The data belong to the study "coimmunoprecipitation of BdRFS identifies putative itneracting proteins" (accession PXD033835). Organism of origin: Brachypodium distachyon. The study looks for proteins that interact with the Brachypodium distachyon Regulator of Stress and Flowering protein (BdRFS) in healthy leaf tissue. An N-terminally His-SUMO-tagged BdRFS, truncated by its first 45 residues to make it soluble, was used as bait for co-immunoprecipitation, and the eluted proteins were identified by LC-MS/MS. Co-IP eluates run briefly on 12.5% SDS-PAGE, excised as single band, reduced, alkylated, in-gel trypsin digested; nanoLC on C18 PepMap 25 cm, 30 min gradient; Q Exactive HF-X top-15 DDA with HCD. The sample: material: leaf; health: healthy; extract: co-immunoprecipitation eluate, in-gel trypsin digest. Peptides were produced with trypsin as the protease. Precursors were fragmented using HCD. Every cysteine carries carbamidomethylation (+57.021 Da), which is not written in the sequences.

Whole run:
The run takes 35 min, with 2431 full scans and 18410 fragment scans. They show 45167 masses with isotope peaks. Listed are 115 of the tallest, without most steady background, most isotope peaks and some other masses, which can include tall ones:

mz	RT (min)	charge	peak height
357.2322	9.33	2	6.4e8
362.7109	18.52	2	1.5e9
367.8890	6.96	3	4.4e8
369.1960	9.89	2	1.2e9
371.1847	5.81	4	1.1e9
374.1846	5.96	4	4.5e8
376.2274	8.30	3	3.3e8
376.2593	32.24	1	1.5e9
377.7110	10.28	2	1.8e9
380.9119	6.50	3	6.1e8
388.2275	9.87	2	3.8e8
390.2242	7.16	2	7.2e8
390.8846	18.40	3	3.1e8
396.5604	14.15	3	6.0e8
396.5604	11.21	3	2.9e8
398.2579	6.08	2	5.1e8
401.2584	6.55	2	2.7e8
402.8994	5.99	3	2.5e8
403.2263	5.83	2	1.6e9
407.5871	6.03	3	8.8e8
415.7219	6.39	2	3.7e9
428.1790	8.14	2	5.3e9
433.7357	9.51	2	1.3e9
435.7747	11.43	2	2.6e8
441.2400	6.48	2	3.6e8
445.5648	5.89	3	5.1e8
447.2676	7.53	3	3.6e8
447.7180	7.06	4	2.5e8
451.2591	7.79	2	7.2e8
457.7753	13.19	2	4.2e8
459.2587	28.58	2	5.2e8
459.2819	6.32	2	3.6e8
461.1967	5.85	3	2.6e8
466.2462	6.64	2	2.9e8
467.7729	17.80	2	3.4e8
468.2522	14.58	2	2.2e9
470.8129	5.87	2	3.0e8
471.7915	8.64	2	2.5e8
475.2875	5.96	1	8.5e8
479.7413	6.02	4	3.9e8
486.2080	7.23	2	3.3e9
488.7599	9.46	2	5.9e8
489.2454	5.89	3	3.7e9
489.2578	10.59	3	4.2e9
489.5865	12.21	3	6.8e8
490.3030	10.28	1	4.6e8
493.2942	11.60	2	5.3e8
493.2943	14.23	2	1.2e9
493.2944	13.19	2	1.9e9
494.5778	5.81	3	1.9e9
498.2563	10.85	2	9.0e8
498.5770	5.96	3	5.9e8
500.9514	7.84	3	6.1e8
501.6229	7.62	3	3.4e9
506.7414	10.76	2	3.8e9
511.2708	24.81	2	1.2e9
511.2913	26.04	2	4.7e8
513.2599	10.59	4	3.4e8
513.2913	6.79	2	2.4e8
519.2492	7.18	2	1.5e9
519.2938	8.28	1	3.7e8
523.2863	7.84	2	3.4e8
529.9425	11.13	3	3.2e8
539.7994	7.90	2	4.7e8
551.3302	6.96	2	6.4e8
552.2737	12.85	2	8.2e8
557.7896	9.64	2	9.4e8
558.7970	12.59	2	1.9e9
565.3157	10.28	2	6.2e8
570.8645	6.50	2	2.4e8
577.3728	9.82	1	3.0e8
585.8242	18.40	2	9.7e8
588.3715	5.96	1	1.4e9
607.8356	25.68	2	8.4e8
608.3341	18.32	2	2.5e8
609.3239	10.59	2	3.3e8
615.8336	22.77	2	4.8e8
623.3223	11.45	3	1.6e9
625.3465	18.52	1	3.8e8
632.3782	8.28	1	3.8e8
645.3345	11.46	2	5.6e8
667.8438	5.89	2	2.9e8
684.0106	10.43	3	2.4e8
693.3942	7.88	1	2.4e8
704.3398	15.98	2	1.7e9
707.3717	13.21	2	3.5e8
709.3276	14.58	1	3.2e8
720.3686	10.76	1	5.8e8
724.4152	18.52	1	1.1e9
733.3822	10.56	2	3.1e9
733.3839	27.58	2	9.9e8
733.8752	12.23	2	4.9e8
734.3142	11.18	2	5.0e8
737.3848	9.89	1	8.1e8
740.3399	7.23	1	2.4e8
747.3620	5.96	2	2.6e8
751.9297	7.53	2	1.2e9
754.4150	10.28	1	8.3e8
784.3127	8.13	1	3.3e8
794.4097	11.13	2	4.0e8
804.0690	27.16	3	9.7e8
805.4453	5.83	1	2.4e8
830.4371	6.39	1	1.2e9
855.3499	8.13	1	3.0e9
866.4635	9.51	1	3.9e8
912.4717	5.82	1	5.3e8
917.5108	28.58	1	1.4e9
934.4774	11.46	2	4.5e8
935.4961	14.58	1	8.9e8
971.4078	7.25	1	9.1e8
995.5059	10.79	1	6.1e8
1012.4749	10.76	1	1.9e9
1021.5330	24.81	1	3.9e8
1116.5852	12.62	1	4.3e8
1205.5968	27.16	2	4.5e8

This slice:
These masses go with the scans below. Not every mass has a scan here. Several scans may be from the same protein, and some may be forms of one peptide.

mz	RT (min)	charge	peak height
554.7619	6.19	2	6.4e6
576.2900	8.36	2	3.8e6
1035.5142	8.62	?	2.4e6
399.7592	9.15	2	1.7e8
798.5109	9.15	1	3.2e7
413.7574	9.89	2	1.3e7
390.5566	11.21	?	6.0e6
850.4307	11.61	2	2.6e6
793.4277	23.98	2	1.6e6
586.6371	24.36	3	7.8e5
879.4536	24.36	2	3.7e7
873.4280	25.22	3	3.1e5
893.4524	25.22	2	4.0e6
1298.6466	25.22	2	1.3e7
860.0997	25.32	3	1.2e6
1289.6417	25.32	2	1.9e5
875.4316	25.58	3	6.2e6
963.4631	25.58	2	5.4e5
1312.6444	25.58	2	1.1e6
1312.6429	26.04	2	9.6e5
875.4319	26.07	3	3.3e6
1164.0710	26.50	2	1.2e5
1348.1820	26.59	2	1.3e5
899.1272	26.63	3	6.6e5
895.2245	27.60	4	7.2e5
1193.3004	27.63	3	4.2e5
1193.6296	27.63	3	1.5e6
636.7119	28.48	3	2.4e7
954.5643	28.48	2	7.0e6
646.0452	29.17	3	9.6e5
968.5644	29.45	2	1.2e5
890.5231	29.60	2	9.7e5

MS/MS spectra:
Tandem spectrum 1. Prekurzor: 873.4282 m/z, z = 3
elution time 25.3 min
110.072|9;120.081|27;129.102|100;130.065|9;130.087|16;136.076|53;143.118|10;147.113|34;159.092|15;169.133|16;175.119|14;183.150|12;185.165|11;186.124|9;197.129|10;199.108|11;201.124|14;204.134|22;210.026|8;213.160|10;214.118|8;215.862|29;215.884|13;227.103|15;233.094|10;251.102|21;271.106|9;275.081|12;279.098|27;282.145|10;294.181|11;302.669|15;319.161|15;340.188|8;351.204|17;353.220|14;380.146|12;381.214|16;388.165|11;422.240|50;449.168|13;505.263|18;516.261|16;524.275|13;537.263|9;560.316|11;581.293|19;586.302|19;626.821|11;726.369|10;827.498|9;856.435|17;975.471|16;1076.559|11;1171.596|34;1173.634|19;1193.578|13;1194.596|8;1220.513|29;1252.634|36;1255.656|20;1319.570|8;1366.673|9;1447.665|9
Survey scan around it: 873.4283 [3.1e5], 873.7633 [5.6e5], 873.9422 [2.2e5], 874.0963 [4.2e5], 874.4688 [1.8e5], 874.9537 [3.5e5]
Interpreted peaks: 147.113 = y1+ +K; 204.134 = y2+ +G; 319.161 = y3+ +D; 505.263 = y5+ +SV; 975.471 = y10+; 1171.596 = y12+ +PV; 586.302 = y12++; 1076.559 = y21++; 279.098 = b2+ +YD; 1220.513 = b11+; 1319.570 = b12+ +V; 1447.665 = b13+ +K; 129.102 = y1-H2O+; 130.087 = y1-NH3+; 186.124 = y2-H2O+; 449.168 = b4-H2O+; 251.102 = a2+; 120.081 = immonium F; 136.076 = immonium Y
Leading candidate: YDSTLGIFDADVKPVGDNAISVDGK with a sodium ion in place of a proton (+21.982 Da) (unlocalised) (possible)
From: Glyceraldehyde-3-phosphate dehydrogenase (LOC100846055, A0A0Q3GPX9), if the peptide is right

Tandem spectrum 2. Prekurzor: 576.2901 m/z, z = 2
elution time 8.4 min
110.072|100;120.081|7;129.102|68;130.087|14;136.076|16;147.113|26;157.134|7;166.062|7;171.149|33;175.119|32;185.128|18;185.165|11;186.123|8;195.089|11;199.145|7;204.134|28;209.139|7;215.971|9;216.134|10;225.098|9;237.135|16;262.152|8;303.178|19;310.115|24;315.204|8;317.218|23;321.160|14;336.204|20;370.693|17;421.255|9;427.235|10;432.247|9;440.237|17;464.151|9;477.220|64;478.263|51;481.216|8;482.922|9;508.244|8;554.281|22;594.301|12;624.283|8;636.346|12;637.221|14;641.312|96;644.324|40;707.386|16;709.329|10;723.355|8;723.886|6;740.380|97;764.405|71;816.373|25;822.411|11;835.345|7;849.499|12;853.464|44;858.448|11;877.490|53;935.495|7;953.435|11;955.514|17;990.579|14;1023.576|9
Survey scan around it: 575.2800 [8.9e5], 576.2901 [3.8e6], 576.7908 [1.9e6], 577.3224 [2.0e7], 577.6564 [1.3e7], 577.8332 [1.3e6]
Interpreted peaks: 147.113 = y1+ +K; 204.134 = y2+ +G; 317.218 = y3+ +L; 432.247 = y4+ +D; 644.324 = y6+ +PD; 816.373 = y8+ +GD; 953.435 = y9+ +H; 477.220 = y9++; 199.145 = b2+ +VV; 336.204 = b3+ +H; 129.102 = y1-H2O+; 130.087 = y1-NH3+; 186.123 = y2-H2O+; 171.149 = a2+; 310.115 = internal-HGD; 110.072 = immonium H
Leading candidate: VVHGDPDDLGK (confident)
From: Superoxide dismutase [Cu-Zn] (LOC100840092, I1GRB8)

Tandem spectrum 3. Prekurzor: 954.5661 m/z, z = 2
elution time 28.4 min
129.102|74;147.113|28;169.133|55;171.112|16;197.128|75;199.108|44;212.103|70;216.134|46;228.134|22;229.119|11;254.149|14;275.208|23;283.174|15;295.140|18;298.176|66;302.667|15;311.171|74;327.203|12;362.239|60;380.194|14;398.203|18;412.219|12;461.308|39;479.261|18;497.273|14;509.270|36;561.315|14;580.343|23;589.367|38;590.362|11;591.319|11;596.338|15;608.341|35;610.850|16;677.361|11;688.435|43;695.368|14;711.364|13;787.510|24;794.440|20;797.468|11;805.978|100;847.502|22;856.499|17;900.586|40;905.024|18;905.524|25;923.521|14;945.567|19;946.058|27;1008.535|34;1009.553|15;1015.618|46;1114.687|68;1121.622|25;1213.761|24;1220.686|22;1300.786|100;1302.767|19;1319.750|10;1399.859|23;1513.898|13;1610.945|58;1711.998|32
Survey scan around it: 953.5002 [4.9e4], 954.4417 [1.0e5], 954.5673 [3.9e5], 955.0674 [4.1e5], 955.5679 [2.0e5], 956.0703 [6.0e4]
Interpreted peaks: 147.113 = y1+ +K; 275.208 = y2+ +K; 362.239 = y3+ +S; 461.308 = y4+ +V; 589.367 = y5+ +Q; 688.435 = y6+ +V; 787.510 = y7+ +V; 900.586 = y8+ +L; 1015.618 = y9+ +D; 1114.687 = y10+ +V; 1213.761 = y11+ +V; 1300.786 = y12+ +S; 1399.859 = y13+ +V; 1513.898 = y14+ +N; 1610.945 = y15+ +P; 805.978 = y15++; 1711.998 = y16+ +T; 856.499 = y16++; 905.024 = y17++ +P; 197.128 = b2+ +VP; 298.176 = b3+ +T; 509.270 = b5+ +PN; 608.341 = b6+ +V; 695.368 = b7+ +S; 794.440 = b8+ +V; 1008.535 = b10+ +VD; 1121.622 = b11+ +L; 1220.686 = b12+ +V; 1319.750 = b13+ +V; 129.102 = y1-H2O+; 797.468 = y15-NH3++; 847.502 = y16-H2O++; 591.319 = b6-NH3+; 677.361 = b7-H2O+; 169.133 = a2+; 580.343 = a6+; 945.567 = precursor-H2O++; 946.058 = precursor-NH3++; 171.112 = internal-PT-CO; 199.108 = internal-PT; 212.103 = internal-PN; 216.134 = internal-SK; 228.134 = internal-VQ; 229.119 = internal-DL; 311.171 = internal-PNV; 327.203 = internal-VVQ; 398.203 = internal-PNVS; 412.219 = internal-TPNV; 497.273 = internal-PNVSV; 596.338 = internal-PNVSVV; 905.524 = y17++ M+1
Leading candidate: VPTPNVSVVDLVVQVSKK (confident)
From: Glyceraldehyde-3-phosphate dehydrogenase (LOC100846055, A0A0Q3GPX9)

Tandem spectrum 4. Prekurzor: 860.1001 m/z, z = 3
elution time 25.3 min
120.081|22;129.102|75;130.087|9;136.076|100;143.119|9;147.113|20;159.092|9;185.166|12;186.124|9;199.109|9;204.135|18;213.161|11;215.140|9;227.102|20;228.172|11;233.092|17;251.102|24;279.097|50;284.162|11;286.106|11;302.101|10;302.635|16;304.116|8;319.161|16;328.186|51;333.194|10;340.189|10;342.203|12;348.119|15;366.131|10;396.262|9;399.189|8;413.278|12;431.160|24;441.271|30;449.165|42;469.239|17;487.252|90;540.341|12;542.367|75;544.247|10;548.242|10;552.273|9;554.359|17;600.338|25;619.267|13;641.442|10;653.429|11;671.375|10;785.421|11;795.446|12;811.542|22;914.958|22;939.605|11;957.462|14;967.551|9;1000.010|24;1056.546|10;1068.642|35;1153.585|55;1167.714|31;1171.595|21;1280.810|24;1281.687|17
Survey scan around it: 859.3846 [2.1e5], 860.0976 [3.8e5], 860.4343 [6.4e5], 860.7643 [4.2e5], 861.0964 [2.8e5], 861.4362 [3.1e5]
Interpreted peaks: 147.113 = y1+ +K; 204.135 = y2+ +G; 319.161 = y3+ +D; 487.252 = y5+ +S(-18.01)V; 600.338 = y6+ +I; 671.375 = y7+ +A; 785.421 = y8+ +N; 957.462 = y10+ +GD; 1056.546 = y11+ +V; 1153.585 = y12+ +P; 1281.687 = y13+ +K; 914.958 = y18++; 1000.010 = y20++ +GI; 279.097 = b2+ +YD; 366.131 = b3+ +S; 129.102 = y1-H2O+; 130.087 = y1-NH3+; 186.124 = y2-H2O+; 469.239 = y5-H2O+; 348.119 = b3-H2O+; 449.165 = b4-H2O+; 619.267 = b6-H2O+; 251.102 = a2+; 215.140 = internal-TL; 228.172 = internal-VK; 286.106 = internal-DST-H2O; 302.101 = internal-DAD; 304.116 = internal-DST; 120.081 = immonium F; 136.076 = immonium Y
Leading candidate: YDSTLGIFDADVKPVGDNAIS(-18.01)VDGK (probable)
From: Glyceraldehyde-3-phosphate dehydrogenase (LOC100846055, A0A0Q3GPX9)

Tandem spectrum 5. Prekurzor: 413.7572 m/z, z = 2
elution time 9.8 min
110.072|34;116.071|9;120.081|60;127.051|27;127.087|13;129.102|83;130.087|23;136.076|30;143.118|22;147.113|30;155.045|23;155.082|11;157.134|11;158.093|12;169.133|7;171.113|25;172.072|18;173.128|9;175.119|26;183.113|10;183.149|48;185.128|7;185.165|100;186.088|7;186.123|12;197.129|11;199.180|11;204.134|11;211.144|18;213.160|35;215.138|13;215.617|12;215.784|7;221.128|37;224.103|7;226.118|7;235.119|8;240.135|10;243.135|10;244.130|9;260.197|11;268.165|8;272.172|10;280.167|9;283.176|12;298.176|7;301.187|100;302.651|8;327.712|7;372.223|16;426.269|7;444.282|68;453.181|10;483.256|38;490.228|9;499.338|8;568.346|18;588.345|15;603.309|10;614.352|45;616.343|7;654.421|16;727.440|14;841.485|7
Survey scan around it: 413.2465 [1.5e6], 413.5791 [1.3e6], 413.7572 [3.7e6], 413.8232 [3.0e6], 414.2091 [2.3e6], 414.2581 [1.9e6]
Interpreted peaks: 147.113 = y1+ +K; 204.134 = y2+ +G; 301.187 = y3+ +P; 372.223 = y4+ +A; 614.352 = y6+ +IT(+27.99); 727.440 = y7+ +L; 213.160 = b2+ +VL; 129.102 = y1-H2O+; 130.087 = y1-NH3+; 186.123 = y2-H2O+; 283.176 = y3-H2O+; 483.256 = y5-H2O+; 185.165 = a2+; 226.118 = internal-APG
Leading candidate: VLIT(+27.99)APGK (probable)
From: Glyceraldehyde-3-phosphate dehydrogenase (LOC100846055, A0A0Q3GPX9)

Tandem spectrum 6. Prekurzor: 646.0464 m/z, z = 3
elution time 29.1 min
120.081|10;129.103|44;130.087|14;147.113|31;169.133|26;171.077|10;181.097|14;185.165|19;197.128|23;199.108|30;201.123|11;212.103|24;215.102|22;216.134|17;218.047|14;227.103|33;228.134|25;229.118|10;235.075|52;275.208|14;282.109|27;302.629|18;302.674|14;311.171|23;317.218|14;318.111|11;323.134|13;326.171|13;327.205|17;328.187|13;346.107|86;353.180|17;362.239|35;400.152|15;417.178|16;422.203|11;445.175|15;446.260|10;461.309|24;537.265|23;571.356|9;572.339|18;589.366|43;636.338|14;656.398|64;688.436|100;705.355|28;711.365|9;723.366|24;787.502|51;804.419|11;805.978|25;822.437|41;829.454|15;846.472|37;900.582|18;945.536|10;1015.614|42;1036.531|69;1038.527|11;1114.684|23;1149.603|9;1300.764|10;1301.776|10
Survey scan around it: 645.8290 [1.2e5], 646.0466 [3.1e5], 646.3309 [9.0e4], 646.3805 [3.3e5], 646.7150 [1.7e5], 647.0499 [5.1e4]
Relative to scan 3, this peptide measures about 28.00 Da heavier. Recurring here: that scan's y4+, y5+, y6+, y7+, y8+, y9+, y10+ and y15++. Shifted by that mass: scan 3's b3+ to 326.171, b5+ to 537.265, b6+ to 636.338, b7+ to 723.366, b8+ to 822.437.
Interpreted peaks: 147.113 = y1+ +K; 275.208 = y2+ +K; 362.239 = y3+ +S; 461.309 = y4+ +V; 589.366 = y5+ +Q; 688.436 = y6+ +V; 787.502 = y7+ +V; 900.582 = y8+ +L; 1015.614 = y9+ +D; 1114.684 = y10+ +V; 805.978 = y15++; 197.128 = b2+ +VP; 326.171 = b3+ +T(+27.99); 537.265 = b5+ +PN; 636.338 = b6+ +V; 723.366 = b7+ +S; 822.437 = b8+ +V; 1036.531 = b10+ +VD; 129.103 = y1-H2O+; 130.087 = y1-NH3+; 571.356 = y5-H2O+; 572.339 = y5-NH3+; 705.355 = b7-H2O+; 804.419 = b8-H2O+; 169.133 = a2+; 199.108 = internal-PT(+27.99)-CO; 201.123 = internal-DL-CO; 212.103 = internal-PN; 215.102 = internal-VD; 216.134 = internal-SK; 227.103 = internal-PT(+27.99); 228.134 = internal-VQ; 229.118 = internal-DL; 311.171 = internal-PNV; 328.187 = internal-VDL
Leading candidate: VPT(+27.99)PNVSVVDLVVQVSKK (likely) or (+27.99)-VPTPNVSVVDLVVQVSKK (unlikely)
From: Glyceraldehyde-3-phosphate dehydrogenase (LOC100846055, A0A0Q3GPX9)

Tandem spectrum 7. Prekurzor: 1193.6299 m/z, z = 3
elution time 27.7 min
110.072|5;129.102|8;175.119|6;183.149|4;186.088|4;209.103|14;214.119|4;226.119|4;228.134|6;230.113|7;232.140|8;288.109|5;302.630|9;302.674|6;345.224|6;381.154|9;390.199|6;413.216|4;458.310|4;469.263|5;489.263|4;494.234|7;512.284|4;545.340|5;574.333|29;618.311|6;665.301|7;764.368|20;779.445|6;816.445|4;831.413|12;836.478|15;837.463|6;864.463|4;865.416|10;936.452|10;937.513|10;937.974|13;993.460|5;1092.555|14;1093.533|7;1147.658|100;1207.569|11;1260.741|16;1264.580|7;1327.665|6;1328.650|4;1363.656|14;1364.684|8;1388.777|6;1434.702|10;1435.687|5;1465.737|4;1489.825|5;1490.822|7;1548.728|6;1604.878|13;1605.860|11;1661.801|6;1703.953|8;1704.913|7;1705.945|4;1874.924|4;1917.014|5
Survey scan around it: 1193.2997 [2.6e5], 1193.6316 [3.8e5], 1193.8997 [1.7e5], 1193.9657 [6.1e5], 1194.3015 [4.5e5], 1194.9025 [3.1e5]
Interpreted peaks: 175.119 = y1+ +R; 232.140 = y2+ +G; 345.224 = y3+ +I; 458.310 = y4+ +I; 545.340 = y5+ +S; 779.445 = y7+ +PH; 836.478 = y8+ +G; 937.513 = y9+ +T; 469.263 = y9++; 1147.658 = y11+ +PL; 574.333 = y11++; 1260.741 = y12+ +I; 1388.777 = y13+ +Q; 1489.825 = y14+ +T; 1604.878 = y15+ +D; 1703.953 = y16+ +V; 209.103 = b2+ +HA; 381.154 = b4+ +GD; 494.234 = b5+ +L; 665.301 = b7+ +GN; 764.368 = b8+ +V; 865.416 = b9+ +T; 936.452 = b10+ +A; 993.460 = b11+ +G; 1092.555 = b12+ +V; 1207.569 = b13+ +D; 1264.580 = b14+ +G; 1363.656 = b15+ +V; 1434.702 = b16+ +A; 1548.728 = b17+ +N; 1661.801 = b18+ +I; 831.413 = b18++; 1874.924 = b20+ +NV; 937.974 = b20++; 186.088 = internal-AN; 214.119 = internal-NV; 228.134 = internal-NI; 230.113 = internal-TQ; 413.216 = internal-ANIN; 110.072 = immonium H; 1490.822 = y14+ M+1
Leading candidate: HAGDLGNVTAGVDGVANINVVDTQIPLTGPHSIIGR at M+1 (probable) or HAGDLGNVTAGVDGVANINVVDTQ(+0.98)IPLTGPHSIIGR (unlikely)
From: Superoxide dismutase [Cu-Zn] (LOC100840092, I1GRB8)

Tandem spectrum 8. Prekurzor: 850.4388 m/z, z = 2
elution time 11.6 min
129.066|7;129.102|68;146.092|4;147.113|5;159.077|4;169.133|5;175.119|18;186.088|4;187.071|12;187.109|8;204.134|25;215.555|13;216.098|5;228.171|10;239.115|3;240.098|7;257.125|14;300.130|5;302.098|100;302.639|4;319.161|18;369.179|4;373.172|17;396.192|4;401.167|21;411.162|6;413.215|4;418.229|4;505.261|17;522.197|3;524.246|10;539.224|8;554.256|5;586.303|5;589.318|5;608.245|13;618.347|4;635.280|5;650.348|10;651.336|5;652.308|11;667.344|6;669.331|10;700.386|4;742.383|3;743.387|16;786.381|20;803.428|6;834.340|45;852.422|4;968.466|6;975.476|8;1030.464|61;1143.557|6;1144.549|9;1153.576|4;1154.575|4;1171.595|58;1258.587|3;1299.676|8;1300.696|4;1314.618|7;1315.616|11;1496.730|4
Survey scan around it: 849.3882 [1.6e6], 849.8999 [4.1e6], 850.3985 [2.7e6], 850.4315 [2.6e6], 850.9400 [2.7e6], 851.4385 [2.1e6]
Against scan 4, the neutral mass is about 878.42 Da lighter. Shared peaks include that scan's y1+, y2+ and y3+.
Interpreted peaks: 147.113 = y1+ +K; 204.134 = y2+ +G; 319.161 = y3+ +D; 418.229 = y4+ +V; 505.261 = y5+ +S; 618.347 = y6+ +I; 803.428 = y8+ +NA; 975.476 = y10+ +GD; 1171.595 = y12+ +PV; 586.303 = y12++; 650.348 = y13++ +K; 187.071 = b2+ +DA; 302.098 = b3+ +D; 401.167 = b4+ +V; 1496.730 = b15+; 129.102 = y1-H2O+; 187.109 = y2-NH3+; 1153.576 = y12-H2O+; 1154.575 = y12-NH3+; 159.077 = a2+; 373.172 = a4+; 186.088 = internal-NA; 228.171 = internal-VK; 369.179 = internal-PVGD; 554.256 = internal-PVGDNA
Leading candidate: DADVKPVGDNAISVDGK (probable)
From: Glyceraldehyde-3-phosphate dehydrogenase (LOC100846055, A0A0Q3GPX9)

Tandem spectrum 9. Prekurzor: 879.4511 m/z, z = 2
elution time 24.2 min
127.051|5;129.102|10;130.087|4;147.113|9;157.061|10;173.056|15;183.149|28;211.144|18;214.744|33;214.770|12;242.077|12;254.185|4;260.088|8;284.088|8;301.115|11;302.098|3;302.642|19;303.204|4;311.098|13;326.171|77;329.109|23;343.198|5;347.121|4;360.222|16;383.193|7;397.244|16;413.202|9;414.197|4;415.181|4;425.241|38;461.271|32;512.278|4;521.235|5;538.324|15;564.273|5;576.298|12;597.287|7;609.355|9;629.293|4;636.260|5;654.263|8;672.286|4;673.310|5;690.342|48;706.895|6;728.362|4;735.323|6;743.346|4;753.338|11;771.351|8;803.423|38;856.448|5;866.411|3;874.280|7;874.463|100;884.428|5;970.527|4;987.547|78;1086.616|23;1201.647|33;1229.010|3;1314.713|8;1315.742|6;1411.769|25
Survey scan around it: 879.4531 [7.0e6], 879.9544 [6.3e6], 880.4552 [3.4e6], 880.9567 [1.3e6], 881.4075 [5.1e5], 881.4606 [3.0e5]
Interpreted peaks: 147.113 = y1+ +K; 303.204 = y3+ +GV; 360.222 = y4+ +G; 461.271 = y5+ +T; 576.298 = y6+ +D; 690.342 = y7+ +N; 803.423 = y8+ +I; 874.463 = y9+ +A; 987.547 = y10+ +I; 1086.616 = y11+ +V; 1201.647 = y12+ +D; 1411.769 = y14+ +PL; 173.056 = b2+ +GD; 260.088 = b3+ +S; 347.121 = b4+ +S; 672.286 = b7+ +PLD; 771.351 = b8+ +V; 884.428 = b9+ +I; 129.102 = y1-H2O+; 130.087 = y1-NH3+; 343.198 = y4-NH3+; 673.310 = y7-NH3+; 856.448 = y9-H2O+; 970.527 = y10-NH3+; 242.077 = b3-H2O+; 329.109 = b4-H2O+; 753.338 = b8-H2O+; 183.149 = internal-PL-CO; 211.144 = internal-PL; 326.171 = internal-PLD; 413.202 = internal-SPLD; 414.197 = internal-AIND; 425.241 = internal-PLDV; 538.324 = internal-PLDVI
Leading candidate: GDSSPLDVIAINDTGGVK (confident)
From: Glyceraldehyde-3-phosphate dehydrogenase (LOC100846055, A0A0Q3GPX9)

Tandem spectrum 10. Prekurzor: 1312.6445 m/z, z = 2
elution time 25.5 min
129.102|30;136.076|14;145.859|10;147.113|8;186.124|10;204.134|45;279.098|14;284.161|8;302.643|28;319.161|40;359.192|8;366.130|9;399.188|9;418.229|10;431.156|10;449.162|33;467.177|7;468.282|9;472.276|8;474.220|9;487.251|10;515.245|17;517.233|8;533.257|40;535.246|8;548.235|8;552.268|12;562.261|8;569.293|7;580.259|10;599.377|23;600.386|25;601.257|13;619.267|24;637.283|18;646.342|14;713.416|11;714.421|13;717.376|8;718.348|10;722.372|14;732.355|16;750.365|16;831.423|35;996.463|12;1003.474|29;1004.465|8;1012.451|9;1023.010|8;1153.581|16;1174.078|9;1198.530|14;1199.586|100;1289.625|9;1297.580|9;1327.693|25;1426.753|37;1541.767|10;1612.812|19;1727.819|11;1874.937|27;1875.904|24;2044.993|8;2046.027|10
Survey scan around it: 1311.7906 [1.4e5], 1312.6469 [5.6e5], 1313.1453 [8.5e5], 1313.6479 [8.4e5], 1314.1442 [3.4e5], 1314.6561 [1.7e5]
Relative to scan 4, the neutral mass is about 46.00 Da heavier. Recurring here: scan 4's b2+, b3+, y1+, y2+ and y3+. Shifted by that mass: scan 4's y5+ to 533.257, y6+ to 646.342, y7+ to 717.376, y8+ to 831.423, y10+ to 1003.474.
Interpreted peaks: 147.113 = y1+ +K; 204.134 = y2+ +G; 319.161 = y3+ +D; 418.229 = y4+ +V; 533.257 = y5+ +S(+27.99); 646.342 = y6+ +I; 717.376 = y7+ +A; 831.423 = y8+ +N; 1003.474 = y10+ +GD; 1199.586 = y12+ +PV; 1327.693 = y13+ +K; 1426.753 = y14+ +V; 1541.767 = y15+ +D; 1612.812 = y16+ +A; 1727.819 = y17+ +D; 1874.937 = y18+ +F; 2044.993 = y20+ +GI; 1023.010 = y20++; 279.098 = b2+ +YD; 366.130 = b3+ +S; 467.177 = b4+ +T; 580.259 = b5+ +L; 637.283 = b6+ +G; 750.365 = b7+ +I; 1012.451 = b9+ +FD; 1198.530 = b11+ +AD; 1297.580 = b12+ +V; 1153.581 = b22++; 129.102 = y1-H2O+; 186.124 = y2-H2O+; 515.245 = y5-H2O+; 449.162 = b4-H2O+; 562.261 = b5-H2O+; 619.267 = b6-H2O+; 732.355 = b7-H2O+; 552.268 = a5+; 722.372 = a7+; 359.192 = internal-STLG; 136.076 = immonium Y
Leading candidate: YDSTLGIFDADVKPVGDNAIS(+27.99)VDGK (probable)
From: Glyceraldehyde-3-phosphate dehydrogenase (LOC100846055, A0A0Q3GPX9)

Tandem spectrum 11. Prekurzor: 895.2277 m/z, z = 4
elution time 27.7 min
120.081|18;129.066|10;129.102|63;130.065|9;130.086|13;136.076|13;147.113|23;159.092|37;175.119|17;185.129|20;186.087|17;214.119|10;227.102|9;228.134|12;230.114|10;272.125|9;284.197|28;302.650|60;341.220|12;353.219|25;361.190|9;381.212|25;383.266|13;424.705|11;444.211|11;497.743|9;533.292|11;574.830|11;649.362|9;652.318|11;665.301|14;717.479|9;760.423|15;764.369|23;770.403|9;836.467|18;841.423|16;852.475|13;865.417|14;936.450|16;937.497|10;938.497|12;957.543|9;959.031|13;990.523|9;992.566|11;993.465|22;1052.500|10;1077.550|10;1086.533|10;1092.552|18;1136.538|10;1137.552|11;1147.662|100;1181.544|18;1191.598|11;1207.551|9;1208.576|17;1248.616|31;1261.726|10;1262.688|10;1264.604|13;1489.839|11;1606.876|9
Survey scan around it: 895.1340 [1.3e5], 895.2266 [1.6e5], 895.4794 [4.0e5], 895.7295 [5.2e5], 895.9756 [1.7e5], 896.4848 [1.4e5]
Interpreted peaks: 175.119 = y1+ +R; 228.134 = y6+++; 836.467 = y8+ +GP; 1147.662 = y11+ +PLT; 1489.839 = y14+ +TQI; 852.475 = y16++ +VD; 959.031 = y18++ +NV; 665.301 = b7+; 764.369 = b8+ +V; 865.417 = b9+ +T; 936.450 = b10+ +A; 993.465 = b11+ +G; 1092.552 = b12+ +V; 1207.551 = b13+ +D; 1264.604 = b14+ +G; 424.705 = b9-NH3++; 1086.533 = b23-H2O++; 230.114 = internal-TAG; 272.125 = internal-GVD; 284.197 = internal-IIG; 444.211 = internal-VDTQ
Leading candidate: HAGDLGNVTAGVDGVANINVVDTQIPLTGPHSIIGR (probable)
From: Superoxide dismutase [Cu-Zn] (LOC100840092, I1GRB8)

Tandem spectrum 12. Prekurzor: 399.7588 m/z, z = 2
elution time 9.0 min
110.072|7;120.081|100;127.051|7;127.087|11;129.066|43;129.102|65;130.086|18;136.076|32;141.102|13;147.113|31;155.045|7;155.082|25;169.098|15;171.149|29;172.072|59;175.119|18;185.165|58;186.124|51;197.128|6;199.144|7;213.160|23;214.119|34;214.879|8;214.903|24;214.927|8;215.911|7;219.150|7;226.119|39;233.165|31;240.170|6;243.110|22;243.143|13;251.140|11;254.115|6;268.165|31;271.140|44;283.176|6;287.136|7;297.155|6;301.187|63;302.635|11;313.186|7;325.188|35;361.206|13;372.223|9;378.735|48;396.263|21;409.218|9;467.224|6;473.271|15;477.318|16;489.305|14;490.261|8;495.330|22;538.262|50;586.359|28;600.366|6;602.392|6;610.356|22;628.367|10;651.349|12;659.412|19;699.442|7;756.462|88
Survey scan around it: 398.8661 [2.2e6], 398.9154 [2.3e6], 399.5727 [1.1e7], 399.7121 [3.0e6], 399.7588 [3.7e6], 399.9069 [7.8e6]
Against scan 5, this peptide measures about 28.00 Da lighter. Recurring here: scan 5's b2+, y1+, y3+ and y4+. Moved by the same mass: scan 5's y6+ to 586.359, y7+ to 699.442.
Interpreted peaks: 147.113 = y1+ +K; 301.187 = y3+ +PG; 372.223 = y4+ +A; 473.271 = y5+ +T; 586.359 = y6+ +I; 699.442 = y7+ +L; 213.160 = b2+ +VL; 129.102 = y1-H2O+; 130.086 = y1-NH3+; 186.124 = y2-H2O+; 283.176 = y3-H2O+; 185.165 = a2+
Leading candidate: VLITAPGK (confident)
From: Glyceraldehyde-3-phosphate dehydrogenase (LOC100846055, A0A0Q3GPX9)
Probable second peptide in the scan: AGNVVPGIKVDK, 3+, precursor 399.57. Ions: 129.066 = b2+; 243.110 = b3+; 361.206 = y3+; 489.305 = y4+; 602.392 = y5+; 659.412 = y6+; 756.462 = y7+

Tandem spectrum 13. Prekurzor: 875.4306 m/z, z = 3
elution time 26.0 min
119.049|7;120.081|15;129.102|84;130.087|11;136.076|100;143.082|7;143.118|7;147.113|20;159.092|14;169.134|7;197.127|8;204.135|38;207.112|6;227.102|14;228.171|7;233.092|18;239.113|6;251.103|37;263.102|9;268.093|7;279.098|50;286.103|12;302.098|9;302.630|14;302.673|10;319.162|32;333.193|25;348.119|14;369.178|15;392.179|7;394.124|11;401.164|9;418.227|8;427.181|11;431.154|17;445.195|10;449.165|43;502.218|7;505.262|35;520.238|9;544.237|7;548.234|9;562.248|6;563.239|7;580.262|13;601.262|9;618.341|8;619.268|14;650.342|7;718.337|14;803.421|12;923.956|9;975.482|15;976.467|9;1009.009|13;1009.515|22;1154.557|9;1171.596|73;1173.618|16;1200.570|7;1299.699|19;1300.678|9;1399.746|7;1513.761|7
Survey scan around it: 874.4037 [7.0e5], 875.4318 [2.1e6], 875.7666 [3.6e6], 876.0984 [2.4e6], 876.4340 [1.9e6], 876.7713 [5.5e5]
Interpreted peaks: none made
Leading candidate: unidentified

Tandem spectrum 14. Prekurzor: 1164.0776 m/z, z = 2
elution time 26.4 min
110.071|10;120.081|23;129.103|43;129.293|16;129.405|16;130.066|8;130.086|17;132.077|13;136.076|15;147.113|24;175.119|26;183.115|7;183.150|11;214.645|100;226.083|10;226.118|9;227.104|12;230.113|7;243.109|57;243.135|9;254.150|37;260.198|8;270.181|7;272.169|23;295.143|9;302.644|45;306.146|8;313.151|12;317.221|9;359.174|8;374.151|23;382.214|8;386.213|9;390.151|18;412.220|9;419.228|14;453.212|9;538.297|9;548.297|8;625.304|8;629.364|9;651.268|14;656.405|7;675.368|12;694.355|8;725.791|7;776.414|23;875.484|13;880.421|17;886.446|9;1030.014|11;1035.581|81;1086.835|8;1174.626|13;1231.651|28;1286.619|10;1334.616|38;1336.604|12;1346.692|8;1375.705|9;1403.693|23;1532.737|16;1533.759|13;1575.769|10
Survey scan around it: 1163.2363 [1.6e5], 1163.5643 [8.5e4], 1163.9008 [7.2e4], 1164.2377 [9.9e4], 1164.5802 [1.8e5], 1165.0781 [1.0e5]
Interpreted peaks: 147.113 = y1+ +K; 260.198 = y2+ +L; 317.221 = y3+ +G; 675.368 = y7+; 776.414 = y8+ +T; 875.484 = y9+ +V; 1174.626 = y12+ +PTT; 1231.651 = y13+ +G; 1346.692 = y14+ +D; 1403.693 = y15+ +G; 1532.737 = y16+ +E; 419.228 = b4+; 129.103 = y1-H2O+; 130.086 = y1-NH3+; 254.150 = b3-H2O+; 548.297 = b5-H2O+; 1334.616 = b13-NH3+; 120.081 = immonium F
Leading candidate: GTIFFTQEGDGPTTVTGSVS(+27.99)GLK (possible) or GTIFFTQEGDGPTTVTGS(+27.99)VSGLK (possible)
From: Superoxide dismutase [Cu-Zn] (LOC100840092, I1GRB8)

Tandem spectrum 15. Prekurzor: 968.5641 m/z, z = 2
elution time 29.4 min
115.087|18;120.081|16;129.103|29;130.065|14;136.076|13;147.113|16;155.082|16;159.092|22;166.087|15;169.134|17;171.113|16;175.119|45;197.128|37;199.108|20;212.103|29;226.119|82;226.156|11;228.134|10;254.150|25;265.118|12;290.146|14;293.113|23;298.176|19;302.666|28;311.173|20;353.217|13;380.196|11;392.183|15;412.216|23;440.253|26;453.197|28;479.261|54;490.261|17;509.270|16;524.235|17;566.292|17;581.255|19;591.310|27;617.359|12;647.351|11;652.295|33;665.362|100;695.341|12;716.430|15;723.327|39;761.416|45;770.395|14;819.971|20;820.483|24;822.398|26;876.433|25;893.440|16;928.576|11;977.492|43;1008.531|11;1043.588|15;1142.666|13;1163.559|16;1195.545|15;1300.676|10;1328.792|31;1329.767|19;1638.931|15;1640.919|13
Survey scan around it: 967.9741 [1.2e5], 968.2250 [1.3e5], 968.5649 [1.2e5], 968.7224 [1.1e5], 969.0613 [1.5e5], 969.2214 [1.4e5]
Compared with scan 3, this peptide measures about 28.00 Da heavier. The peaks in common include scan 3's b2+, b3+, b5+, b10+ and y1+. Shifted by that mass: that scan's y5+ to 617.359, y6+ to 716.430, y8+ to 928.576, y10+ to 1142.666, y12+ to 1328.792.
Interpreted peaks: 147.113 = y1+ +K; 617.359 = y5+; 716.430 = y6+ +V; 928.576 = y8+ +LV; 1142.666 = y10+ +VD; 1328.792 = y12+ +SV; 1638.931 = y15+ +PNV; 819.971 = y15++; 197.128 = b2+ +VP; 298.176 = b3+ +T; 509.270 = b5+ +PN; 1008.531 = b10+; 129.103 = y1-H2O+; 591.310 = b6-NH3+; 169.134 = a2+
Leading candidate: VPTPNVSVVDLVVQVS(+27.99)KK (probable)
From: Glyceraldehyde-3-phosphate dehydrogenase (LOC100846055, A0A0Q3GPX9)

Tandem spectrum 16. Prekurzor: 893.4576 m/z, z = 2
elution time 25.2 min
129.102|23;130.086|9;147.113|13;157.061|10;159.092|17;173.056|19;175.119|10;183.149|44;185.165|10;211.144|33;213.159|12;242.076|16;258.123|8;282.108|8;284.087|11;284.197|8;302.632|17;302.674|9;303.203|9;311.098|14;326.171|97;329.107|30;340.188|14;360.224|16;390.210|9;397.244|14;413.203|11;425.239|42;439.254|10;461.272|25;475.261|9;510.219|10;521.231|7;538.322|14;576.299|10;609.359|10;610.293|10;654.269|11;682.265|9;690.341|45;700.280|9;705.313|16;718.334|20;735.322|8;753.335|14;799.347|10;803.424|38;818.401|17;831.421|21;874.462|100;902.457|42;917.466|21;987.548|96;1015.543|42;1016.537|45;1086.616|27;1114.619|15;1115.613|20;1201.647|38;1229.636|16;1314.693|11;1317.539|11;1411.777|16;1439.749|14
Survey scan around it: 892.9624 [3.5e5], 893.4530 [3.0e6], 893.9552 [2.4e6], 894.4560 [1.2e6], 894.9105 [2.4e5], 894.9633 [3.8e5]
Interpreted peaks: none made
Leading candidate: none found

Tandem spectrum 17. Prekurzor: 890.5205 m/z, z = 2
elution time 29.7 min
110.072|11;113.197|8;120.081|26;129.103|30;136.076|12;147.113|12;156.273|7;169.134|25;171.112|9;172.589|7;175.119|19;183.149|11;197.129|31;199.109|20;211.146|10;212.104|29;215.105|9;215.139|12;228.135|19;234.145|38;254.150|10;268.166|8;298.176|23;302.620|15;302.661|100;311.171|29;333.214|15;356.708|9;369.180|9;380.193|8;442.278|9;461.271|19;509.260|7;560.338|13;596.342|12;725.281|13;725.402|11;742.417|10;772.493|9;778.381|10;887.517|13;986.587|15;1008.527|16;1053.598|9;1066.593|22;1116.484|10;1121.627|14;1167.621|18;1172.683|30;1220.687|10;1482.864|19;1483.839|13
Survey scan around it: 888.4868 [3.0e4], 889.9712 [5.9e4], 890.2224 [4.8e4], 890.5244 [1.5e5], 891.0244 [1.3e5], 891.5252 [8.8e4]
Against scan 3, this peptide measures about 128.09 Da lighter. Recurring here: that scan's b2+, b3+, b10+, b11+, b12+ and y1+. Shifted by that mass: scan 3's y3+ to 234.145 (y2+ here), y4+ to 333.214 (y3+ here), y5+ to 461.271 (y4+ here), y6+ to 560.338 (y5+ here), y8+ to 772.493 (y7+ here).
Interpreted peaks: 147.113 = y1+ +K; 234.145 = y2+ +S; 333.214 = y3+ +V; 461.271 = y4+ +Q; 560.338 = y5+ +V; 772.493 = y7+ +LV; 887.517 = y8+ +D; 986.587 = y9+ +V; 1172.683 = y11+ +SV; 1482.864 = y14+ +PNV; 197.129 = b2+ +VP; 298.176 = b3+ +T; 1008.527 = b10+; 1121.627 = b11+ +L; 1220.687 = b12+ +V; 129.103 = y1-H2O+; 169.134 = a2+; 311.171 = internal-PNV; 596.342 = internal-PNVSVV
Leading candidate: VPTPNVSVVDLVVQVSK (confident)
From: Glyceraldehyde-3-phosphate dehydrogenase (LOC100846055, A0A0Q3GPX9)

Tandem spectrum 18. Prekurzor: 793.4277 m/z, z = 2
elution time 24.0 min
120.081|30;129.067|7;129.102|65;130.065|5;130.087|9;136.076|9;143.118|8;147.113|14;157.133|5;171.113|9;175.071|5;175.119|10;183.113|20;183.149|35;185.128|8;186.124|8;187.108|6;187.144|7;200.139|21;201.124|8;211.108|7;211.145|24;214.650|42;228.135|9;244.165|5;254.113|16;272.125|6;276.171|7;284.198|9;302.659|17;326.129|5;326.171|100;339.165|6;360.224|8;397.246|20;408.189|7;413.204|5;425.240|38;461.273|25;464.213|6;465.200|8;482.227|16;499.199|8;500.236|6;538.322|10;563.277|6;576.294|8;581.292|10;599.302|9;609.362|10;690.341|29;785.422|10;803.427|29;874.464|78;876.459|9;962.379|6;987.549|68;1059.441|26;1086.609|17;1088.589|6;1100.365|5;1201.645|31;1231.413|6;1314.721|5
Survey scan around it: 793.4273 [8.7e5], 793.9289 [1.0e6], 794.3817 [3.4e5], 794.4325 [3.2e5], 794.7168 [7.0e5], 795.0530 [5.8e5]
Compared with scan 9, the neutral mass is about 172.05 Da lighter. Recurring here: scan 9's y5+, y6+, y7+, y8+, y9+, y10+, y11+ and y12+. Shifted by that mass: scan 9's b4+ to 175.071 (b2+ here), b7+ to 500.236 (b5+ here), b8+ to 599.302 (b6+ here).
Interpreted peaks: 147.113 = y1+ +K; 360.224 = y4+ +GGV; 461.273 = y5+ +T; 576.294 = y6+ +D; 690.341 = y7+ +N; 803.427 = y8+ +I; 874.464 = y9+ +A; 987.549 = y10+ +I; 1086.609 = y11+ +V; 1201.645 = y12+ +D; 1314.721 = y13+ +L; 175.071 = b2+ +SS; 272.125 = b3+ +P; 500.236 = b5+ +LD; 599.302 = b6+ +V; 129.102 = y1-H2O+; 130.087 = y1-NH3+; 785.422 = y8-H2O+; 254.113 = b3-H2O+; 482.227 = b5-H2O+; 581.292 = b6-H2O+; 284.198 = internal-VIA; 326.171 = internal-PLD; 413.204 = internal-SPLD; 425.240 = internal-PLDV; 538.322 = internal-PLDVI; 609.362 = internal-PLDVIA
Leading candidate: SSPLDVIAINDTGGVK (confident)
From: Glyceraldehyde-3-phosphate dehydrogenase (LOC100846055, A0A0Q3GPX9)

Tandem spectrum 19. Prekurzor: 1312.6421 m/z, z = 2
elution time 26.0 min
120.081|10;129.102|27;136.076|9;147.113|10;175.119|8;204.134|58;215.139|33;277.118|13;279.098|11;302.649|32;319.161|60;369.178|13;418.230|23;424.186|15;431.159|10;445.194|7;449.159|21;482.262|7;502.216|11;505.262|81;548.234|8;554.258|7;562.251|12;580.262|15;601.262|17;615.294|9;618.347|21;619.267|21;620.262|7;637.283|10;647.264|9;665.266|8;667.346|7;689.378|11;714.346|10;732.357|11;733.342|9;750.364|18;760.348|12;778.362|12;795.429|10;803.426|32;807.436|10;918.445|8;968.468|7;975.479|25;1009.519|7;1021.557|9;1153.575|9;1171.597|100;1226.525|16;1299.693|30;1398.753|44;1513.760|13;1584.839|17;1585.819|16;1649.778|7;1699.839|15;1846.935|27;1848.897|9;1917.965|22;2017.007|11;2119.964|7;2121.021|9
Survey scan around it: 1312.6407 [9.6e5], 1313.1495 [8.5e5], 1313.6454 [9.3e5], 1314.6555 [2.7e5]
Interpreted peaks: none made
Leading candidate: unidentified

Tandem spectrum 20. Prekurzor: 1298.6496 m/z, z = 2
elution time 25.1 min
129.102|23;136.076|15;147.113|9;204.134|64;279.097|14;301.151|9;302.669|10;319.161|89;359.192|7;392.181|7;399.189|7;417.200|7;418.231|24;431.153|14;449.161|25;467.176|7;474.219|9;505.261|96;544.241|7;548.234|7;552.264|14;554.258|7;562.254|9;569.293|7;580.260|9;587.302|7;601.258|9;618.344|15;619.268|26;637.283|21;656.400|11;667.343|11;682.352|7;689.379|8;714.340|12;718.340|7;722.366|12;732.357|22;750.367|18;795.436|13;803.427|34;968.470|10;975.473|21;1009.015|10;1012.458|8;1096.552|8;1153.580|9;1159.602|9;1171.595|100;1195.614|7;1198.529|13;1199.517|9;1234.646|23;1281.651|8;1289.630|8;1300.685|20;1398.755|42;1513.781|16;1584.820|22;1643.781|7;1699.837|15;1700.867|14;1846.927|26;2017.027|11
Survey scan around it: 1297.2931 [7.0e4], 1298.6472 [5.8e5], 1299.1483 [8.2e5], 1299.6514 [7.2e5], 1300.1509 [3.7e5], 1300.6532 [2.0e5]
Compared with scan 4, this peptide measures about 18.01 Da heavier. The peaks in common include that scan's b2+, y1+, y2+ and y3+. Moved by the same mass: that scan's y5+ to 505.261, y6+ to 618.344, y7+ to 689.379, y8+ to 803.427, y10+ to 975.473.
Interpreted peaks: 147.113 = y1+ +K; 204.134 = y2+ +G; 319.161 = y3+ +D; 418.231 = y4+ +V; 505.261 = y5+ +S; 618.344 = y6+ +I; 689.379 = y7+ +A; 803.427 = y8+ +N; 975.473 = y10+ +GD; 1171.595 = y12+ +PV; 1398.755 = y14+ +VK; 1513.781 = y15+ +D; 1584.820 = y16+ +A; 1699.837 = y17+ +D; 1846.927 = y18+ +F; 2017.027 = y20+ +GI; 1009.015 = y20++; 1159.602 = y23++ +STL; 279.097 = b2+ +YD; 467.176 = b4+ +ST; 580.260 = b5+ +L; 637.283 = b6+ +G; 750.367 = b7+ +I; 1012.458 = b9+ +FD; 1198.529 = b11+ +AD; 129.102 = y1-H2O+; 301.151 = y3-H2O+; 1153.580 = y12-H2O+; 449.161 = b4-H2O+; 562.254 = b5-H2O+; 619.268 = b6-H2O+; 732.357 = b7-H2O+; 552.264 = a5+; 1289.630 = precursor-H2O++; 359.192 = internal-STLG; 417.200 = internal-DSTL; 554.258 = internal-PVGDNA; 136.076 = immonium Y
Leading candidate: YDSTLGIFDADVKPVGDNAISVDGK (confident)
From: Glyceraldehyde-3-phosphate dehydrogenase (LOC100846055, A0A0Q3GPX9)

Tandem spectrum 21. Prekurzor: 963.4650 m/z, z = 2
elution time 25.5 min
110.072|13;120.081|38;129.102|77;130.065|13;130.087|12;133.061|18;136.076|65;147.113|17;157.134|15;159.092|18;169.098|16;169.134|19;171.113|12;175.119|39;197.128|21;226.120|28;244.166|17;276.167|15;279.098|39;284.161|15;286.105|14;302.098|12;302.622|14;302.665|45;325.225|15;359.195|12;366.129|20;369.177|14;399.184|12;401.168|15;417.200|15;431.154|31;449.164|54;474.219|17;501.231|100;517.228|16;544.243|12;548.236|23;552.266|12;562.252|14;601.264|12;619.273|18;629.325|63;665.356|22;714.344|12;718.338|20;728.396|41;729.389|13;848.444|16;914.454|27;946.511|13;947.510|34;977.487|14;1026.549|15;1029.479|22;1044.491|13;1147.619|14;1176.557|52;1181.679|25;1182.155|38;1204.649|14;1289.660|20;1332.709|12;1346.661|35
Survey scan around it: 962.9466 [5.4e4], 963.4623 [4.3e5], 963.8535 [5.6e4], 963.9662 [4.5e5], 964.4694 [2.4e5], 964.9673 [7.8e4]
Relative to scan 20, the neutral mass is about 670.37 Da lighter. Shared peaks include scan 20's b2+. Shifted by that mass: that scan's y8+ to 133.061 (y1+ here), y12+ to 501.231 (y5+ here), y14+ to 728.396 (y7+ here), y16+ to 914.454 (y9+ here), y17+ to 1029.479 (y10+ here).
Interpreted peaks: 133.061 = y1+ +N; 501.231 = y5+; 629.325 = y6+ +K; 728.396 = y7+ +V; 914.454 = y9+ +AD; 1029.479 = y10+ +D; 1176.557 = y11+ +F; 1346.661 = y13+ +GI; 279.098 = b2+ +YD; 366.129 = b3+ +S; 449.164 = b4-H2O+; 562.252 = b5-H2O+; 619.273 = b6-H2O+; 169.134 = internal-PV-CO; 171.113 = internal-LG; 197.128 = internal-PV; 302.098 = internal-DAD; 325.225 = internal-VKP; 359.195 = internal-STLG; 369.177 = internal-PVGD; 401.168 = internal-DADV; 417.200 = internal-DSTL; 120.081 = immonium F; 136.076 = immonium Y
Leading candidate: YDSTLGIFDADVKPVGDN (confident)
From: Glyceraldehyde-3-phosphate dehydrogenase (LOC100846055, A0A0Q3GPX9)

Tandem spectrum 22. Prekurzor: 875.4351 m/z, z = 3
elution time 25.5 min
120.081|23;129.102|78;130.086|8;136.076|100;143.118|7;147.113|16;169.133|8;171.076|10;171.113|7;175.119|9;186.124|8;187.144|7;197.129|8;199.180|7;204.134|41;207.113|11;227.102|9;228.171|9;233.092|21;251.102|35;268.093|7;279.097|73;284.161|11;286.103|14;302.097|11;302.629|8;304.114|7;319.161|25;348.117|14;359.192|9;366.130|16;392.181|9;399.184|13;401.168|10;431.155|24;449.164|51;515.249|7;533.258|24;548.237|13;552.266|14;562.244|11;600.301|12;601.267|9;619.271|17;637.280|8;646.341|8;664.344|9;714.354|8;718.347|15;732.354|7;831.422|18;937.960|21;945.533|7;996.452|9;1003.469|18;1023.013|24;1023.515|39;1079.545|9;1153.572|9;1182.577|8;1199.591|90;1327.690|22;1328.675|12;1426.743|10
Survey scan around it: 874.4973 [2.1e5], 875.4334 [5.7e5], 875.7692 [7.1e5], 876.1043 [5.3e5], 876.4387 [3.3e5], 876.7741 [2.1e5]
Same neutral mass as scan 10, in a different charge state and at about the same time. Shared peaks include that scan's y5+, y6+, y8+, y10+, y12+, y13+, y14+ and y20++.
Interpreted peaks: 147.113 = y1+ +K; 204.134 = y2+ +G; 319.161 = y3+ +D; 533.258 = y5+ +S(+27.99)V; 646.341 = y6+ +I; 359.192 = y7++ +A; 831.422 = y8+ +N; 1003.469 = y10+ +GD; 1199.591 = y12+ +PV; 600.301 = y12++; 1327.690 = y13+ +K; 664.344 = y13++; 1426.743 = y14+ +V; 937.960 = y18++; 1023.013 = y20++ +GI; 1079.545 = y21++ +L; 279.097 = b2+ +YD; 366.130 = b3+ +S; 637.280 = b6+ +TLG; 1153.572 = b22++; 129.102 = y1-H2O+; 130.086 = y1-NH3+; 186.124 = y2-H2O+; 515.249 = y5-H2O+; 348.117 = b3-H2O+; 449.164 = b4-H2O+; 562.244 = b5-H2O+; 619.271 = b6-H2O+; 732.354 = b7-H2O+; 251.102 = a2+; 143.118 = internal-LG-CO; 169.133 = internal-PV-CO; 171.113 = internal-LG; 197.129 = internal-PV; 228.171 = internal-VK; 286.103 = internal-DST-H2O; 302.097 = internal-DAD; 304.114 = internal-DST; 401.168 = internal-DADV; 120.081 = immonium F; 136.076 = immonium Y; 1023.515 = y20++ M+1
Leading candidate: YDSTLGIFDADVKPVGDNAIS(+27.99)VDGK (probable)
From: Glyceraldehyde-3-phosphate dehydrogenase (LOC100846055, A0A0Q3GPX9)

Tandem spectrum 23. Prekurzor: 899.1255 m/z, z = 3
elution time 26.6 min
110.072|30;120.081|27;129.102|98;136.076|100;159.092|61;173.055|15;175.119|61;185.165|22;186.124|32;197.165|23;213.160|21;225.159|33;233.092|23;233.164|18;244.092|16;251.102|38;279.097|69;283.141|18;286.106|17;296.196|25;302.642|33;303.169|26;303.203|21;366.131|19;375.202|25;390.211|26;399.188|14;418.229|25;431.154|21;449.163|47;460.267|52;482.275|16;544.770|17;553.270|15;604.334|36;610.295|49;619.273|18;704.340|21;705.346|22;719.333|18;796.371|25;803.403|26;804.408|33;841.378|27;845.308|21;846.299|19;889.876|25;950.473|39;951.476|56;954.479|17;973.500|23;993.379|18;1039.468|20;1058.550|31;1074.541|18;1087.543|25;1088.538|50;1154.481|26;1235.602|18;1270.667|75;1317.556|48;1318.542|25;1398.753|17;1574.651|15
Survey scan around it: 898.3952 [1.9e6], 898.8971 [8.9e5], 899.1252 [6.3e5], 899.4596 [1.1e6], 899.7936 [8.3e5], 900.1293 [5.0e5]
Compared with scan 20, this peptide measures about 99.07 Da heavier. Shared peaks include scan 20's b2+. Moved by the same mass: that scan's y2+ to 303.203 (y3+ here), y3+ to 418.229 (y4+ here), y5+ to 604.334 (y6+ here), y10+ to 1074.541 (y11+ here), y12+ to 1270.667 (y13+ here).
Interpreted peaks: 303.203 = y3+ +GKV; 418.229 = y4+ +D; 604.334 = y6+ +SV; 1074.541 = y11+; 1270.667 = y13+ +PV; 1398.753 = y14+ +K; 973.500 = y19++; 1058.550 = y21++ +GI; 279.097 = b2+ +YD; 366.131 = b3+ +S; 449.163 = b4-H2O+; 619.273 = b6-H2O+; 704.340 = b13-H2O++; 251.102 = a2+; 120.081 = immonium F; 136.076 = immonium Y
Leading candidate: YDSTLGIFDADVKPVGDNAISVDGKV (probable)
From: Glyceraldehyde-3-phosphate dehydrogenase (LOC100846055, A0A0Q3GPX9)

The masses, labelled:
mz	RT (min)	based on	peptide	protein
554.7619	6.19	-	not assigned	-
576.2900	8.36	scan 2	VVHGDPDDLGK	Superoxide dismutase [Cu-Zn] (I1GRB8)
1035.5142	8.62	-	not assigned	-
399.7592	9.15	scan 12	VLITAPGK	Glyceraldehyde-3-phosphate dehydrogenase (A0A0Q3GPX9)
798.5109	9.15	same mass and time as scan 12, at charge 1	VLITAPGK	Glyceraldehyde-3-phosphate dehydrogenase (A0A0Q3GPX9)
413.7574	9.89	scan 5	VLIT(+27.99)APGK	Glyceraldehyde-3-phosphate dehydrogenase (A0A0Q3GPX9)
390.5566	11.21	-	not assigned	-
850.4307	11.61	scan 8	DADVKPVGDNAISVDGK	Glyceraldehyde-3-phosphate dehydrogenase (A0A0Q3GPX9)
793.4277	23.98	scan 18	SSPLDVIAINDTGGVK	Glyceraldehyde-3-phosphate dehydrogenase (A0A0Q3GPX9)
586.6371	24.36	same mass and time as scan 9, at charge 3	GDSSPLDVIAINDTGGVK	Glyceraldehyde-3-phosphate dehydrogenase (A0A0Q3GPX9)
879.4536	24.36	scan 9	GDSSPLDVIAINDTGGVK	Glyceraldehyde-3-phosphate dehydrogenase (A0A0Q3GPX9)
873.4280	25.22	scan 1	YDSTLGIFDADVKPVGDNAISVDGK and a sodium ion in place of a proton (+21.982 Da), position not fixed by the fragments (only a guess)	Glyceraldehyde-3-phosphate dehydrogenase (A0A0Q3GPX9), if the peptide is right
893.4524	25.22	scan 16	not assigned	-
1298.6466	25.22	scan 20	YDSTLGIFDADVKPVGDNAISVDGK	Glyceraldehyde-3-phosphate dehydrogenase (A0A0Q3GPX9)
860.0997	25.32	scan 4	YDSTLGIFDADVKPVGDNAIS(-18.01)VDGK	Glyceraldehyde-3-phosphate dehydrogenase (A0A0Q3GPX9)
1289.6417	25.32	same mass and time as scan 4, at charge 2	YDSTLGIFDADVKPVGDNAIS(-18.01)VDGK	Glyceraldehyde-3-phosphate dehydrogenase (A0A0Q3GPX9)
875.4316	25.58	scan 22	YDSTLGIFDADVKPVGDNAIS(+27.99)VDGK	Glyceraldehyde-3-phosphate dehydrogenase (A0A0Q3GPX9)
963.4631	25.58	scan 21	YDSTLGIFDADVKPVGDN	Glyceraldehyde-3-phosphate dehydrogenase (A0A0Q3GPX9)
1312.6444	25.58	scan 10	YDSTLGIFDADVKPVGDNAIS(+27.99)VDGK	Glyceraldehyde-3-phosphate dehydrogenase (A0A0Q3GPX9)
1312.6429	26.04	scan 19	not assigned	-
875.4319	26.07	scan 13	not assigned	-
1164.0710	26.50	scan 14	GTIFFTQEGDGPTTVTGSVS(+27.99)GLK (site uncertain)	Superoxide dismutase [Cu-Zn] (I1GRB8)
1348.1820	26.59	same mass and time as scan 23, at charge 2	YDSTLGIFDADVKPVGDNAISVDGKV	Glyceraldehyde-3-phosphate dehydrogenase (A0A0Q3GPX9)
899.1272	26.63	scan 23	YDSTLGIFDADVKPVGDNAISVDGKV	Glyceraldehyde-3-phosphate dehydrogenase (A0A0Q3GPX9)
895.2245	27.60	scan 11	HAGDLGNVTAGVDGVANINVVDTQIPLTGPHSIIGR	Superoxide dismutase [Cu-Zn] (I1GRB8)
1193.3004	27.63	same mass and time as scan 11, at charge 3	HAGDLGNVTAGVDGVANINVVDTQIPLTGPHSIIGR	Superoxide dismutase [Cu-Zn] (I1GRB8)
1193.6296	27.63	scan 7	HAGDLGNVTAGVDGVANINVVDTQIPLTGPHSIIGR at M+1	Superoxide dismutase [Cu-Zn] (I1GRB8)
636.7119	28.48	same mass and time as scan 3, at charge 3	VPTPNVSVVDLVVQVSKK	Glyceraldehyde-3-phosphate dehydrogenase (A0A0Q3GPX9)
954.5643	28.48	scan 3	VPTPNVSVVDLVVQVSKK	Glyceraldehyde-3-phosphate dehydrogenase (A0A0Q3GPX9)
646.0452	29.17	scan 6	VPT(+27.99)PNVSVVDLVVQVSKK (site uncertain)	Glyceraldehyde-3-phosphate dehydrogenase (A0A0Q3GPX9)
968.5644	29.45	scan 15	VPTPNVSVVDLVVQVS(+27.99)KK	Glyceraldehyde-3-phosphate dehydrogenase (A0A0Q3GPX9)
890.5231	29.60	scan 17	VPTPNVSVVDLVVQVSK	Glyceraldehyde-3-phosphate dehydrogenase (A0A0Q3GPX9)

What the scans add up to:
- Scans 2, 7, 11 and 14: 3 peptides of Superoxide dismutase [Cu-Zn] (LOC100840092, I1GRB8). These scans cover residues 16-38, 79-114 and 117-127 of its 152 residues.
- Scans 3, 4, 5, 6, 8, 9, 10, 12, 15, 17, 18, 20, 21, 22 and 23: 9 peptides of Glyceraldehyde-3-phosphate dehydrogenase (LOC100846055, A0A0Q3GPX9). These scans cover residues 98-115, 123-148, 194-201 and 310-327 of its 411 residues. Scan 1 may belong here too.